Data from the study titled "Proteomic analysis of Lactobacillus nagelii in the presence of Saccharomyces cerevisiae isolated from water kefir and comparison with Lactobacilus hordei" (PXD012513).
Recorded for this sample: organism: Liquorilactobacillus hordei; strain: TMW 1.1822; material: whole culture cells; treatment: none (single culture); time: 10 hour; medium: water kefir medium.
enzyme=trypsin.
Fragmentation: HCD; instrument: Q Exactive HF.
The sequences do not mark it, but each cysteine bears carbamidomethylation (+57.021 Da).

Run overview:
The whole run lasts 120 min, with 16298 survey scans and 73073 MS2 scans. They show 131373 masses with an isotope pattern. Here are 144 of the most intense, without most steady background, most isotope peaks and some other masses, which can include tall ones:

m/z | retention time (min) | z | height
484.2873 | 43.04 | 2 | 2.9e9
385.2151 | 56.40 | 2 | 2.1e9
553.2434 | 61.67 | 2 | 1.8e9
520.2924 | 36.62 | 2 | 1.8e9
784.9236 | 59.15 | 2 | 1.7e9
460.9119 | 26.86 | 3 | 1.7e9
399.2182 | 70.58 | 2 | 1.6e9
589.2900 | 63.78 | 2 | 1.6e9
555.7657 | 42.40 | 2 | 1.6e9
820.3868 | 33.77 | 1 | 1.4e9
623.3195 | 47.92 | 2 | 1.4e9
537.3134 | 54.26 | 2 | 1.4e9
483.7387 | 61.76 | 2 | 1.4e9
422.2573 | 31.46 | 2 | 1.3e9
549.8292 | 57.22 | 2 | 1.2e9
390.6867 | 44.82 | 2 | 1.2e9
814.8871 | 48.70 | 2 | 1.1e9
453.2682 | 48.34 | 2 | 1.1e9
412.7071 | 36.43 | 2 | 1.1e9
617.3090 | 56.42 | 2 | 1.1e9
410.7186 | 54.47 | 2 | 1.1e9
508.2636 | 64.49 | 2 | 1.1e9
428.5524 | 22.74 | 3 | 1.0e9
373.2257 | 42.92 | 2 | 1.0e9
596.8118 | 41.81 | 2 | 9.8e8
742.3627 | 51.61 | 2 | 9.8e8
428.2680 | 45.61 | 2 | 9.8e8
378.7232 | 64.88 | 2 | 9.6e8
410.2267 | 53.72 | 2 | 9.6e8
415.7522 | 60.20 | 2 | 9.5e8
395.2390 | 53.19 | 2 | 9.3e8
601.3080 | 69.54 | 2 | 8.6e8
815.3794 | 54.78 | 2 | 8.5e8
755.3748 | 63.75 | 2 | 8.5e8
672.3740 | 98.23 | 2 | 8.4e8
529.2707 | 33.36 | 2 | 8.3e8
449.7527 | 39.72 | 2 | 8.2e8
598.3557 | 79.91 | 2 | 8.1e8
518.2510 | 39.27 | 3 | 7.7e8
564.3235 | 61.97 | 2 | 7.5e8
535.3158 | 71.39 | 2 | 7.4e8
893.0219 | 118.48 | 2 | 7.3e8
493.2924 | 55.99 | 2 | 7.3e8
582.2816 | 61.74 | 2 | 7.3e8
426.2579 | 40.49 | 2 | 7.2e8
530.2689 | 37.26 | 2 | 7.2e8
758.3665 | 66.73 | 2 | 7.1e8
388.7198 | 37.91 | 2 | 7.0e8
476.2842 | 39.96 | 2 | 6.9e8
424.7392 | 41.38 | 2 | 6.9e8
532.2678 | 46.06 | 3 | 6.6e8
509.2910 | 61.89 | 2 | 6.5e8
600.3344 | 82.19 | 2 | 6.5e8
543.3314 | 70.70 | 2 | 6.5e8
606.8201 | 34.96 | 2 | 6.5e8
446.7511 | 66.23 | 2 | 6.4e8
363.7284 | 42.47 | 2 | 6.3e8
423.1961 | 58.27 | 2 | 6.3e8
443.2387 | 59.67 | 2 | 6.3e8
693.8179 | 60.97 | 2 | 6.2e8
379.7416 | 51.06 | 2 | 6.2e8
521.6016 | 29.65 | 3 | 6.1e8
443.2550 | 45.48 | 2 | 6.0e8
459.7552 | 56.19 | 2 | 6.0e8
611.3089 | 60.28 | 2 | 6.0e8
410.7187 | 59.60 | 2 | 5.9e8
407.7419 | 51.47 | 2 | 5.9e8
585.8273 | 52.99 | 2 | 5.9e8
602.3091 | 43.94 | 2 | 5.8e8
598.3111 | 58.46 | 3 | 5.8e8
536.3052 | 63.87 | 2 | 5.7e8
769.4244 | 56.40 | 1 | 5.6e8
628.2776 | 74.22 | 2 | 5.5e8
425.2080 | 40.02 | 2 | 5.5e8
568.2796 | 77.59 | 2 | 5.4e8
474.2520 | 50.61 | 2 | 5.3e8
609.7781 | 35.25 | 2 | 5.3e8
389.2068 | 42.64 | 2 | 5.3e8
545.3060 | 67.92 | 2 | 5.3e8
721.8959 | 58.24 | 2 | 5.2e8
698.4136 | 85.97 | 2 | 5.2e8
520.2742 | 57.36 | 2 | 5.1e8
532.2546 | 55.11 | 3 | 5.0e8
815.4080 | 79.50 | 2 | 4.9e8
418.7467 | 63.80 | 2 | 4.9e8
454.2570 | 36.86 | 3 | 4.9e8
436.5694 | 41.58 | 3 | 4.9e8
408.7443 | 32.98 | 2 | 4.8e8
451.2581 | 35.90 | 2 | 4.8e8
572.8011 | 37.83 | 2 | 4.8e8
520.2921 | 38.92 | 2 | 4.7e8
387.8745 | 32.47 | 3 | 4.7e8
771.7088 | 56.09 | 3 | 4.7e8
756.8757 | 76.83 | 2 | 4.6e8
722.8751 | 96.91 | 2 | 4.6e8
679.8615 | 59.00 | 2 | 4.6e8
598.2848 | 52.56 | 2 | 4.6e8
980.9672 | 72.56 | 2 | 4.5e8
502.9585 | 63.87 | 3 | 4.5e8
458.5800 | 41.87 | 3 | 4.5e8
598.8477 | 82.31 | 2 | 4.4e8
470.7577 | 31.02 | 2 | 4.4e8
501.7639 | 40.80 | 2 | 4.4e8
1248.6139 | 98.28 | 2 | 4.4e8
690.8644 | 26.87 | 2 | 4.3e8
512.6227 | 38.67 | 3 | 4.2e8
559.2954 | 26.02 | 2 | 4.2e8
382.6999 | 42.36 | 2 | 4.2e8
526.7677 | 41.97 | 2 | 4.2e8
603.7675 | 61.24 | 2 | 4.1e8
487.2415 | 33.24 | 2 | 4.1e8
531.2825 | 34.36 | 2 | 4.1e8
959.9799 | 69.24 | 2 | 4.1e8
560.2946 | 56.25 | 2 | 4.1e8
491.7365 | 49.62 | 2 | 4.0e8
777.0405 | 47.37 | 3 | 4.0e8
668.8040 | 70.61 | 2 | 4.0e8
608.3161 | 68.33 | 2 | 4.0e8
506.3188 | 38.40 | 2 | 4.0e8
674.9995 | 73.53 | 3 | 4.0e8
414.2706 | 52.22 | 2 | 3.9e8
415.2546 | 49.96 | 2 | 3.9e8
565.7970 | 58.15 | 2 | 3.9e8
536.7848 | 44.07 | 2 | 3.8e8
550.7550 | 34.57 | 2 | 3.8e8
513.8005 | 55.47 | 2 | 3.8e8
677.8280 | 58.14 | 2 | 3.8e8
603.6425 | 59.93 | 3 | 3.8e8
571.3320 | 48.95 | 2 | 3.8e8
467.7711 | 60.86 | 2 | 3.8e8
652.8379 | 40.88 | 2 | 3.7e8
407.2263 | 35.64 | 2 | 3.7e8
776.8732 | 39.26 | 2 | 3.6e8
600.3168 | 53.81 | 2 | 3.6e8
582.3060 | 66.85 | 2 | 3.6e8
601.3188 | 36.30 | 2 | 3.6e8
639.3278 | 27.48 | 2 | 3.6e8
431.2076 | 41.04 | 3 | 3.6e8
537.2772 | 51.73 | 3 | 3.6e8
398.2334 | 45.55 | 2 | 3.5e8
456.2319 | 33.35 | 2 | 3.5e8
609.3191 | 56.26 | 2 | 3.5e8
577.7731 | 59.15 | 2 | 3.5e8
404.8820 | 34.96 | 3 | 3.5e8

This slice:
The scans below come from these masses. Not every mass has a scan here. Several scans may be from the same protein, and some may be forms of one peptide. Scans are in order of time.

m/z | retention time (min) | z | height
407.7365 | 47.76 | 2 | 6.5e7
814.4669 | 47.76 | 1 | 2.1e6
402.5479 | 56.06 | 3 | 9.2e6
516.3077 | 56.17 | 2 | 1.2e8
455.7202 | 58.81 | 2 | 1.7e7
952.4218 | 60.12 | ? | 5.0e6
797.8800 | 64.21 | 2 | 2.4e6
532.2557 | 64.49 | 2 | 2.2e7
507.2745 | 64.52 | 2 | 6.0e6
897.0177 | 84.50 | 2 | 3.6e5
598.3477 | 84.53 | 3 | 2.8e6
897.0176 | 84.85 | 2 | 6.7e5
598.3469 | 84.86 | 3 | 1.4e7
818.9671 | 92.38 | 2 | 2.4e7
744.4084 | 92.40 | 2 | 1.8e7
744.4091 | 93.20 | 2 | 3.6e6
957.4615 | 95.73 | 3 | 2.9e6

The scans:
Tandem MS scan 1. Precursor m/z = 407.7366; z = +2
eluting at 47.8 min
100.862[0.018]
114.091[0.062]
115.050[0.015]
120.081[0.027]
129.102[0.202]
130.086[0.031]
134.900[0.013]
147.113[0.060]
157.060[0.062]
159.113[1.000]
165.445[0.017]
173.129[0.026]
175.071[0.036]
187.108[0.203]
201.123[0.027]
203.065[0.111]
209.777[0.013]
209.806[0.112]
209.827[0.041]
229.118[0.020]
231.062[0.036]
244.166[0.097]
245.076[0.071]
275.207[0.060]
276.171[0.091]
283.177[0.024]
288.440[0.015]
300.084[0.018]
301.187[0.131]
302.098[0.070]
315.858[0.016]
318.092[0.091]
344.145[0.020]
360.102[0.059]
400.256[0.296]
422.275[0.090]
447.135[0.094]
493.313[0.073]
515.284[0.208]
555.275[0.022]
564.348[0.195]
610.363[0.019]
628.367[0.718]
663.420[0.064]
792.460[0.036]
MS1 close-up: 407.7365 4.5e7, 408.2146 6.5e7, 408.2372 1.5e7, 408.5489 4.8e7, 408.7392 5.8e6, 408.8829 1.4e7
Candidate sequences:
#1 SVIDVGPK 99%
Peak identities:
  129.102 y1-H2O
  130.086 y1-NH3
  147.113 y1
  159.113 a2
  187.108 b2
  229.118 internal ID
  244.166 y2
  283.177 y3-H2O
  301.187 y3
  400.256 y4
  515.284 y5
  610.363 y6-H2O
  628.367 y6
Probable co-eluting peptide: ISDDEVAAFKK, charge 3, m/z 408.21; its peaks: b2 201.123, y2 275.207, y3 422.275, y4 493.313, y5 564.348, y6 663.420, y7 792.460

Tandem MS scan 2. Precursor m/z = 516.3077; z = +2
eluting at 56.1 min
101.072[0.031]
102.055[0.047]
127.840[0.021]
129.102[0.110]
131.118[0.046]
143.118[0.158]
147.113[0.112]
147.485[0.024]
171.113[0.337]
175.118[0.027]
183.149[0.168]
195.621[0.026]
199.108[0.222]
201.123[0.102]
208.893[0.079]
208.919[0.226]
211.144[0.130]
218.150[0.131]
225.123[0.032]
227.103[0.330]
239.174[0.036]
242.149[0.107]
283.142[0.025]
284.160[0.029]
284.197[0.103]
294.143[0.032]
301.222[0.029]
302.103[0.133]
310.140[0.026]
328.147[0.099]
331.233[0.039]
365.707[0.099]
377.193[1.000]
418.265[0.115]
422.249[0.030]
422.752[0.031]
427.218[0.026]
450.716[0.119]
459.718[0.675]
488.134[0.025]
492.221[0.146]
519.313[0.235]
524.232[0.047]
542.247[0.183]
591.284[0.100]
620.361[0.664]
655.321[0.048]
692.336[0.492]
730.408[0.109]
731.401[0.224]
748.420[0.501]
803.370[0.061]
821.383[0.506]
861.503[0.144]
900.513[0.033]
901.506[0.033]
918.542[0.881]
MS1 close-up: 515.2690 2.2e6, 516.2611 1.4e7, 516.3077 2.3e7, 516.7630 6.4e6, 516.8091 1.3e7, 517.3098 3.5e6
Candidate sequences:
#1 IGLQTTSLAK 99%
Peak identities:
  101.072 immonium Q
  129.102 y1-H2O
  143.118 a2
  147.113 y1
  171.113 b2
  201.123 y2-NH3
  218.150 y2
  242.149 internal LQ
  284.197 b3
  331.233 y3
  365.707 y7-H2O^2+
  418.265 y4
  422.249 y8-H2O^2+
  422.752 y8-H2O^2+ isotope
  519.313 y5
  620.361 y6
  730.408 y7-H2O
  748.420 y7
  861.503 y8
  900.513 y9-H2O
  901.506 y9-NH3

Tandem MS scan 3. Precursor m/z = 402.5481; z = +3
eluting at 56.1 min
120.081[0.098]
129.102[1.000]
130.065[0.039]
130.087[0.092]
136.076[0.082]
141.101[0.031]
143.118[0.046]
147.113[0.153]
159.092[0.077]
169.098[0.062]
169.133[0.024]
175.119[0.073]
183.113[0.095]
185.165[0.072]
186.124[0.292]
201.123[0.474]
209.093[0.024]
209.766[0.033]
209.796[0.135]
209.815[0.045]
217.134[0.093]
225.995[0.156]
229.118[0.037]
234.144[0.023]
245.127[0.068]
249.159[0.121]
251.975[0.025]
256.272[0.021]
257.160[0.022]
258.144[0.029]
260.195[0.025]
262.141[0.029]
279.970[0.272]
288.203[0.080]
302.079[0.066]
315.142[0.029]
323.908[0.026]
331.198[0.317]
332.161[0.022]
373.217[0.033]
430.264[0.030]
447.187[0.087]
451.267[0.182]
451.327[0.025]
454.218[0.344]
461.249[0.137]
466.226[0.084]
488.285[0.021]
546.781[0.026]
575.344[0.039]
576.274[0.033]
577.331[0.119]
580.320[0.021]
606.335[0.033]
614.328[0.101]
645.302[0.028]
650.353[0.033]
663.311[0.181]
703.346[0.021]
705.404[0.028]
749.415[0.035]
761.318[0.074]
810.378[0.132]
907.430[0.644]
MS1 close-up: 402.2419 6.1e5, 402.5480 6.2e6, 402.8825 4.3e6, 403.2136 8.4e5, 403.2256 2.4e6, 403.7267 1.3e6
Candidate sequences:
#1 IGKPFSDWQK 99%
Peak identities:
  120.081 immonium F
  129.102 y1-H2O
  130.087 y1-NH3
  141.101 b3-H2O^2+
  143.118 a2
  147.113 y1
  159.092 immonium W
  257.160 y2-H2O
  258.144 y2-NH3
  332.161 y5^2+
  447.187 internal PFSD
  454.218 y7^2+
  461.249 y3
  546.781 y9^2+
  576.274 y4
  645.302 y5-H2O
  663.311 y5
  810.378 y6
  907.430 y7

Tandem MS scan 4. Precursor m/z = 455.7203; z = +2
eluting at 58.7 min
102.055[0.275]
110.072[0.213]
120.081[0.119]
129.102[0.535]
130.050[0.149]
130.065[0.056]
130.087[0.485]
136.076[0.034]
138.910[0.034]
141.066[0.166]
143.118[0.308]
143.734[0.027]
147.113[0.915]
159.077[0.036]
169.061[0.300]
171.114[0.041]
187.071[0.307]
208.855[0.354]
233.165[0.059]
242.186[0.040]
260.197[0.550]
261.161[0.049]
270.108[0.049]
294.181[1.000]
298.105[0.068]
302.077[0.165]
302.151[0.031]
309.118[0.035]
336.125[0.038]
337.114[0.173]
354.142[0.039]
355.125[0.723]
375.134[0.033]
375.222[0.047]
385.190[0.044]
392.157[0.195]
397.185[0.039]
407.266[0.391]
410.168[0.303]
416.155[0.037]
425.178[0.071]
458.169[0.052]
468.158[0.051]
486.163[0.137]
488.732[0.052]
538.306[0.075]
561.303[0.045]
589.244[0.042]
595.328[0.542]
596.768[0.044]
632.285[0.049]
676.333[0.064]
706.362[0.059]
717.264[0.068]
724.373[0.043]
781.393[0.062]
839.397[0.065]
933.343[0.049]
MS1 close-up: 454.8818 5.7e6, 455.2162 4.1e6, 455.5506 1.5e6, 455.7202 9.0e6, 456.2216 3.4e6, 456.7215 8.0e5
Candidate sequences:
#1 EGEGMIFK 99%
Peak identities:
  102.055 a1
  120.081 immonium F
  129.102 y1-H2O
  130.087 y1-NH3
  147.113 y1
  159.077 a2
  169.061 b2-H2O
  187.071 b2
  233.165 internal IF-CO
  261.161 internal IF
  294.181 y2
  298.105 b3-H2O
  302.151 internal GMI
  355.125 b4-H2O
  375.134 internal GEGM
  407.266 y3
  486.163 b5-H2O
  538.306 y4
  595.328 y5
  706.362 y6-H2O
  724.373 y6
  781.393 y7
Probable co-eluting peptide: VASEHYDWDLK, charge 3, m/z 454.88; its peaks: b2 171.114, y2 260.197, y3 375.222, y4 561.303, y5 676.333, y6 839.397

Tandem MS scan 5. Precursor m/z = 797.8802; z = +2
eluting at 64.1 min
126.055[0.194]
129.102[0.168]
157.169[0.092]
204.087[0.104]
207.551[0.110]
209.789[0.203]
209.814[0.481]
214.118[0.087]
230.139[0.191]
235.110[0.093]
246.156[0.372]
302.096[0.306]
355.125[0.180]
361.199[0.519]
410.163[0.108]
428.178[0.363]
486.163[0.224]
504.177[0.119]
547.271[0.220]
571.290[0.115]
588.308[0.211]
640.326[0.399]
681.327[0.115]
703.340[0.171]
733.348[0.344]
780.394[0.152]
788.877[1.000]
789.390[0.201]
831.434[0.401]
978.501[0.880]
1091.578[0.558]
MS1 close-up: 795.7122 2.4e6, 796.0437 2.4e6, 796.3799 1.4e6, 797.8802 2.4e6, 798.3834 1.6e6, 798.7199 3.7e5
Against scan 4, the neutral mass is about 684.32 Da heavier. Moved by the same mass: scan 4's y1 to 831.434 (y7 here), y2 to 978.501 (y8 here), y3 to 1091.578 (y9 here).
Candidate sequences:
#1 EGEGMIFKDVNEAR 99%
Peak identities:
  214.118 internal VN
  246.156 y2
  355.125 b4-H2O
  486.163 b5-H2O
  504.177 b5
  571.290 y5-NH3
  588.308 y5
  640.326 y11^2+
  703.340 y6
  733.348 y13^2+
  788.877 precursor-H2O^2+
  831.434 y7
  978.501 y8
  1091.578 y9

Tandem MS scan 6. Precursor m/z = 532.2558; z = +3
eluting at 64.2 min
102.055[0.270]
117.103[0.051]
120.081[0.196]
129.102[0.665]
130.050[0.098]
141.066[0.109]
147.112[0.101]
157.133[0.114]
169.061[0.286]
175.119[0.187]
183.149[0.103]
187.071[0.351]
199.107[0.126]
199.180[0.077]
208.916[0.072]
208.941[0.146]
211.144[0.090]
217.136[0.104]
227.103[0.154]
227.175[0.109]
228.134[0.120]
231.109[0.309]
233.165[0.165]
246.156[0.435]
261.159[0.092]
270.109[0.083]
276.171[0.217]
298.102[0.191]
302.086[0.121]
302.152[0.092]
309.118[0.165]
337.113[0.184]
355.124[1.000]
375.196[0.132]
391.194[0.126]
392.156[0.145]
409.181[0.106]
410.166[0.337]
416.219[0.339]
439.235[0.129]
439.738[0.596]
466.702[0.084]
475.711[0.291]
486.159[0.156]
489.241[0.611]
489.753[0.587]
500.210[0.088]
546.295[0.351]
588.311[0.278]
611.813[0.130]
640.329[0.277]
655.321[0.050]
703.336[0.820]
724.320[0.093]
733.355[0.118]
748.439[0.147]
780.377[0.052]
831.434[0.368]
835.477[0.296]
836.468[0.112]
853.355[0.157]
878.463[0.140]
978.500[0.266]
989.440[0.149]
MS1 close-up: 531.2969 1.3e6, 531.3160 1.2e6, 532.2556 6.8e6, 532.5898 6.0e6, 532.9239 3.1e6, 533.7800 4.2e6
The same neutral mass as scan 5, at another charge and at about the same time. Recurring here: scan 5's y2, y5, y6, y7, y8, y11^2+ and y13^2+.
Candidate sequences:
#1 EGEGMIFKDVNEAR 99%
Peak identities:
  102.055 a1
  120.081 immonium F
  169.061 b2-H2O
  175.119 y1
  187.071 b2
  233.165 internal IF-CO
  246.156 y2
  261.159 internal IF
  276.171 internal FK
  298.102 b3-H2O
  302.152 internal GMI
  355.124 b4-H2O
  375.196 y3
  391.194 internal FKD
  416.219 y7^2+
  486.159 b5-H2O
  489.241 y4
  489.753 y8^2+
  546.295 y9^2+
  588.311 y5
  611.813 y10^2+
  640.329 y11^2+
  703.336 y6
  733.355 y13^2+
  831.434 y7
  978.500 y8
  989.440 b9-H2O

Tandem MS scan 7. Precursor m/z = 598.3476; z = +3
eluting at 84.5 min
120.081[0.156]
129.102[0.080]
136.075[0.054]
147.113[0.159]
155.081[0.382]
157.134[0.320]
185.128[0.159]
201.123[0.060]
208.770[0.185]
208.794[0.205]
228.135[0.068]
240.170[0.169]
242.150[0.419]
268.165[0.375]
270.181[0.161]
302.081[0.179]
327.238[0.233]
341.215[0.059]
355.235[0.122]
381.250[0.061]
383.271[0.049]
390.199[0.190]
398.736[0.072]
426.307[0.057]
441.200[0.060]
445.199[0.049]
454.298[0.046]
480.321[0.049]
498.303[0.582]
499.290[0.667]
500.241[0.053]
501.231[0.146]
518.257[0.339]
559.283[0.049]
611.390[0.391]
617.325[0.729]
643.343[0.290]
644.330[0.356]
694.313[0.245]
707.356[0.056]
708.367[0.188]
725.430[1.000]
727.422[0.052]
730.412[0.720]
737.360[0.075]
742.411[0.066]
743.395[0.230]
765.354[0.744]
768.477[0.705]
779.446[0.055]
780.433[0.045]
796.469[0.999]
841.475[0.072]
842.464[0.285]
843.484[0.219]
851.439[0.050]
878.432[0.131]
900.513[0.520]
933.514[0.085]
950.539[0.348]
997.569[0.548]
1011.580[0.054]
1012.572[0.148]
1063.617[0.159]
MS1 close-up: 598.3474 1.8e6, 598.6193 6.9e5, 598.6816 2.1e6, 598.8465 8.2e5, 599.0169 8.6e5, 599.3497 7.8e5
Candidate sequences:
#1 RLLDLNAPGIIVQNEK 99%
Peak identities:
  129.102 y1-H2O
  147.113 y1
  155.081 internal PG
  228.135 internal LN
  268.165 internal PGI
  341.215 internal IVQ
  381.250 internal PGII
  383.271 b3
  390.199 y3
  398.736 b7^2+
  480.321 internal PGIIV
  498.303 b4
  499.290 y9^2+
  500.241 y4-H2O
  501.231 y4-NH3
  518.257 y4
  611.390 b5
  617.325 y5
  725.430 b6
  730.412 y6
  768.477 a7
  779.446 b7-NH3
  796.469 b7
  843.484 y7
  900.513 y8
  933.514 b9-NH3
  950.539 b9
  997.569 y9
  1063.617 b10

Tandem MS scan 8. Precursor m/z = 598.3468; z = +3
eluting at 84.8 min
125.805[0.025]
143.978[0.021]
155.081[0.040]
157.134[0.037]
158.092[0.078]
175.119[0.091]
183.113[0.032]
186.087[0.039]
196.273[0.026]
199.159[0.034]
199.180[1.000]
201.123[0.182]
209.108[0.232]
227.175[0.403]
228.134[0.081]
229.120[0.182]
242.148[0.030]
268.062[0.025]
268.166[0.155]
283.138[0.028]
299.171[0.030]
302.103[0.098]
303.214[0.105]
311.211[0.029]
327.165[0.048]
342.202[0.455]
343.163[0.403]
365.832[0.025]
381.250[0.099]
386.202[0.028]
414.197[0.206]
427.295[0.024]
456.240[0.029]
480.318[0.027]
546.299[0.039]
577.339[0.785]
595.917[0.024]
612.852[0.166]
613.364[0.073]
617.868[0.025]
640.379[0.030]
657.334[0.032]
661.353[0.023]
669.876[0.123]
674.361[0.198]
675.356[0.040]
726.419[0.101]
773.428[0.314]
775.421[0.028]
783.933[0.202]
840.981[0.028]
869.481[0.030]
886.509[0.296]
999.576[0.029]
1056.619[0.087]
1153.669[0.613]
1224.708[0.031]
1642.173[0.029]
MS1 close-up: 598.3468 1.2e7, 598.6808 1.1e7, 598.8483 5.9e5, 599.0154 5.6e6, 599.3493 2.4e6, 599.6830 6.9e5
Candidate sequences:
#1 LLDLNAPGIIVQNEKR 99%
Peak identities:
  155.081 internal PG
  158.092 y1-NH3
  175.119 y1
  186.087 internal NA
  199.180 a2
  201.123 internal LD-CO
  227.175 b2
  228.134 internal LN
  229.120 internal LD
  268.166 internal PGI
  283.138 internal NAP
  299.171 internal LNA
  303.214 y2
  342.202 b3
  343.163 internal DLN
  381.250 internal PGII
  414.197 internal DLNA
  480.318 internal PGIIV
  546.299 y4
  577.339 y10^2+
  612.852 y11^2+
  657.334 y5-NH3
  669.876 y12^2+
  674.361 y5
  726.419 y13^2+
  773.428 y6
  775.421 y14-NH3^2+
  783.933 y14^2+
  869.481 y7-NH3
  886.509 y7
  1056.619 y9
  1153.669 y10
  1224.708 y11

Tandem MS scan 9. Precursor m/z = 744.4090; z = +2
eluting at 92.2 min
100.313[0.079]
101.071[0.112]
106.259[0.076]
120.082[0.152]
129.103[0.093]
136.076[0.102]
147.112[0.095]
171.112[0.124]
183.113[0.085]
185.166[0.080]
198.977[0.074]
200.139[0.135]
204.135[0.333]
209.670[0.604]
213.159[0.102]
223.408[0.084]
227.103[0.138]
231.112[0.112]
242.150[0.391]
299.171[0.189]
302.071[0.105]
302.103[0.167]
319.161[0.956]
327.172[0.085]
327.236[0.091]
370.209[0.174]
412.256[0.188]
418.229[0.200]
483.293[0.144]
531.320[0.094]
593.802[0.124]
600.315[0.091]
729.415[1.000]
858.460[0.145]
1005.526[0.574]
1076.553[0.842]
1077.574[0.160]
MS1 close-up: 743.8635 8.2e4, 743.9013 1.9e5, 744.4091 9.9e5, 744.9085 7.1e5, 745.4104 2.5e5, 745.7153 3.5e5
Candidate sequences:
#1 LGIQAFEPTLVN(deam)GK 98%
Peak identities:
  101.071 immonium Q
  120.082 immonium F
  129.103 y1-H2O
  147.112 y1
  171.112 b2
  185.166 internal LV-CO
  204.135 y2
  213.159 internal LV
  227.103 internal EP
  242.150 internal IQ
  299.171 internal GIQ
  319.161 y3
  370.209 internal GIQA
  412.256 b4
  418.229 y4
  483.293 b5
  531.320 y5
  593.802 y11-H2O^2+
  729.415 y7
  858.460 y8
  1005.526 y9
  1076.553 y10

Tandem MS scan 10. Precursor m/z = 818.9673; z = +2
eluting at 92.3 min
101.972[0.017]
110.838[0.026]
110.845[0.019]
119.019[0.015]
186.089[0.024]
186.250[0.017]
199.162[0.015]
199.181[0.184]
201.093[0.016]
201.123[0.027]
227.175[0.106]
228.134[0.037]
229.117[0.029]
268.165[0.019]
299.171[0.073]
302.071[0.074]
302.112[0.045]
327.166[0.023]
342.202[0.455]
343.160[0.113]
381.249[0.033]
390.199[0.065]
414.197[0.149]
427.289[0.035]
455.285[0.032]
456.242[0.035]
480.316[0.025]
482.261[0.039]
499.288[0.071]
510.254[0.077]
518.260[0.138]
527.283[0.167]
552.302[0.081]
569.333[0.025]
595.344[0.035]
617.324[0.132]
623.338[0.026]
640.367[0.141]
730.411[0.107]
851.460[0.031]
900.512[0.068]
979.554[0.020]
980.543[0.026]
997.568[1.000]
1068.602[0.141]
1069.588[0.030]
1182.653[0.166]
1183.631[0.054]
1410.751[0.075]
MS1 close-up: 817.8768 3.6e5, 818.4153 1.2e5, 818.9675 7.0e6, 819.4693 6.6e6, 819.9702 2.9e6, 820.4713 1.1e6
Compared with scan 8, this peptide measures about 156.10 Da lighter. Shared peaks include scan 8's b2 and b3. Moved by the same mass: scan 8's y4 to 390.199 (y3 here), y5 to 518.260 (y4 here), y6 to 617.324 (y5 here), y7 to 730.411 (y6 here), y9 to 900.512 (y8 here).
Candidate sequences:
#1 LLDLNAPGIIVQNEK 99%
Peak identities:
  186.089 internal NA
  199.181 a2
  201.123 internal LD-CO
  227.175 b2
  228.134 internal LN
  229.117 internal LD
  268.165 internal PGI
  299.171 internal LNA
  342.202 b3
  343.160 internal DLN
  381.249 internal PGII
  390.199 y3
  414.197 internal DLNA
  427.289 a4
  455.285 b4
  456.242 internal LDLN
  480.316 internal PGIIV
  499.288 y9^2+
  518.260 y4
  552.302 b5-NH3
  569.333 b5
  617.324 y5
  623.338 b6-NH3
  640.367 b6
  730.411 y6
  900.512 y8
  979.554 y9-H2O
  980.543 y9-NH3
  997.568 y9
  1068.602 y10
  1182.653 y11
  1410.751 y13

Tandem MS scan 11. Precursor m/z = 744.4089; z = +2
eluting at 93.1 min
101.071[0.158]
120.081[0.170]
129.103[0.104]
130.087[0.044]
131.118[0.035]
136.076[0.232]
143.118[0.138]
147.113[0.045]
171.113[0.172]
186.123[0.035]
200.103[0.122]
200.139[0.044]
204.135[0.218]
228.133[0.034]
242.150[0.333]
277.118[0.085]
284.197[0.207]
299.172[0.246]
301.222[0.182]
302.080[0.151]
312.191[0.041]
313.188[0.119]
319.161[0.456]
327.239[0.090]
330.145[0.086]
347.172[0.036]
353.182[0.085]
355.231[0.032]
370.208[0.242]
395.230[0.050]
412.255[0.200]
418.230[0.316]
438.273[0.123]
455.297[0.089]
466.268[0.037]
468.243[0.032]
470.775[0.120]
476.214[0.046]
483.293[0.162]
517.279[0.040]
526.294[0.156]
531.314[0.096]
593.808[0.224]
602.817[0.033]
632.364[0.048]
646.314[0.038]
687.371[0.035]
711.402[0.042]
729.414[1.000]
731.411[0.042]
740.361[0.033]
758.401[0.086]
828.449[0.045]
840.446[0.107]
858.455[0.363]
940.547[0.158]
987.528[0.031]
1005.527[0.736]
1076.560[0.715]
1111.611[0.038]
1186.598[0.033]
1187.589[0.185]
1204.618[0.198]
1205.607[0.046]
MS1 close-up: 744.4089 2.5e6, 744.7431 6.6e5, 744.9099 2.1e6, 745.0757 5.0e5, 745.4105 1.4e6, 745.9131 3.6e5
Same precursor as scan 9. Recurring here: scan 9's y2, y3, y4, y5, y7, y8, y9 and y10.
Candidate sequences:
#1 LGIQAFEPTLVN(deam)GK 99%
Peak identities:
  101.071 immonium Q
  120.081 immonium F
  129.103 y1-H2O
  130.087 y1-NH3
  143.118 a2
  147.113 y1
  171.113 b2
  186.123 y2-H2O
  200.103 internal QA
  204.135 y2
  242.150 internal IQ
  277.118 internal FE
  284.197 b3
  299.172 internal GIQ
  312.191 internal PTL
  313.188 internal IQA
  319.161 y3
  347.172 internal QAF
  370.208 internal GIQA
  395.230 b4-NH3
  412.255 b4
  418.230 y4
  455.297 a5
  466.268 b5-NH3
  476.214 internal QAFE
  483.293 b5
  531.314 y5
  593.808 y11-H2O^2+
  602.817 y11^2+
  632.364 y6
  711.402 y7-H2O
  729.414 y7
  840.446 y8-H2O
  858.455 y8
  1005.527 y9
  1076.560 y10
  1187.589 y11-NH3
  1204.618 y11

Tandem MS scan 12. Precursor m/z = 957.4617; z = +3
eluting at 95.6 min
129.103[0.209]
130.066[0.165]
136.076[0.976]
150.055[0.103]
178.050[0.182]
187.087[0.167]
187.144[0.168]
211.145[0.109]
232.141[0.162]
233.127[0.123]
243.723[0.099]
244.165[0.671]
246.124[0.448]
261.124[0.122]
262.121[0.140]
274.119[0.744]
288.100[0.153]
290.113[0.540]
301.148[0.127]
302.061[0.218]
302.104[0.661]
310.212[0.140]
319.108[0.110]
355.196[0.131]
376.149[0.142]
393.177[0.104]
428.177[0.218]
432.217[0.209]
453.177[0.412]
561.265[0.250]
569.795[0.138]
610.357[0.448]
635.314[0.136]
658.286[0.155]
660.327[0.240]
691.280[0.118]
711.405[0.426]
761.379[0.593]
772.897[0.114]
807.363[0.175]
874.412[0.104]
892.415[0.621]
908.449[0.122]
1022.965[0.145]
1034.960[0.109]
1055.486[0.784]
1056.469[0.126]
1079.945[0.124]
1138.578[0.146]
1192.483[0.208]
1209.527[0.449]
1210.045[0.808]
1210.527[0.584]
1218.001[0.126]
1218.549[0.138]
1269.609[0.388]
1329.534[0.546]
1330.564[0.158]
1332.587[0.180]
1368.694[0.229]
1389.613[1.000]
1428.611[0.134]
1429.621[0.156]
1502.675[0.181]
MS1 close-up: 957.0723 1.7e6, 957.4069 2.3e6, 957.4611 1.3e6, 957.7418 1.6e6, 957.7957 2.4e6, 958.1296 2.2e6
Candidate sequences:
#1 DGKPIVTPSQDMVIGNYYMTVEEAGR 99%
Peak identities:
  136.076 immonium Y
  211.145 internal PI
  232.141 y2
  301.148 b3
  310.212 internal PIV
  428.177 internal PSQD
  432.217 y4
  561.265 y5
  569.795 b11^2+
  610.357 b6
  635.314 b12^2+
  658.286 y11-NH3^2+
  660.327 y6
  711.405 b7
  761.379 y7
  874.412 y8-H2O
  892.415 y8
  908.449 b17^2+
  1022.965 y18-H2O^2+
  1055.486 y9
  1138.578 b11
  1218.549 y10
  1269.609 b12
  1332.587 y11
  1368.694 b13
  1389.613 y12
  1502.675 y13

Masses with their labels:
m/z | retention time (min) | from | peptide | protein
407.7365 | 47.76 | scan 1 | SVIDVGPK | rpoC
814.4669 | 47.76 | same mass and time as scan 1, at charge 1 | SVIDVGPK | rpoC
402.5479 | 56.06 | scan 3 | IGKPFSDWQK | rpoC
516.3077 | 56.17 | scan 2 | IGLQTTSLAK | rpoC
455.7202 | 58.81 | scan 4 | EGEGMIFK | rpoC
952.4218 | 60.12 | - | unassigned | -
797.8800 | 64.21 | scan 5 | EGEGMIFKDVNEAR | rpoC
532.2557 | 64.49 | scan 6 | EGEGMIFKDVNEAR | rpoC
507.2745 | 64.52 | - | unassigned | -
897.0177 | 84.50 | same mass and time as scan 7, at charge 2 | RLLDLNAPGIIVQNEK | rpoC
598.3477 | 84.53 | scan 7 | RLLDLNAPGIIVQNEK | rpoC
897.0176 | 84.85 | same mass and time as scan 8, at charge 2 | LLDLNAPGIIVQNEKR | rpoC
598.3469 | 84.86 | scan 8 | LLDLNAPGIIVQNEKR | rpoC
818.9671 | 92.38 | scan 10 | LLDLNAPGIIVQNEK | rpoC
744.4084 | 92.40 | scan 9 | LGIQAFEPTLVN(deam)GK | rpoC
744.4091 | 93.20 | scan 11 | LGIQAFEPTLVN(deam)GK | rpoC
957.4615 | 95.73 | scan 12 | DGKPIVTPSQDMVIGNYYMTVEEAGR | rpoC

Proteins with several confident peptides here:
- Scans 1, 2, 3, 4, 5, 6, 7, 8, 9, 10, 11 and 12: 10 peptides of DNA-directed RNA polymerase subunit beta' (rpoC, A0A3Q8CS41, Liquorilactobacillus hordei). These scans cover residues 270-286, 342-349, 421-434, 484-523 and 537-556 of its 1222 residues.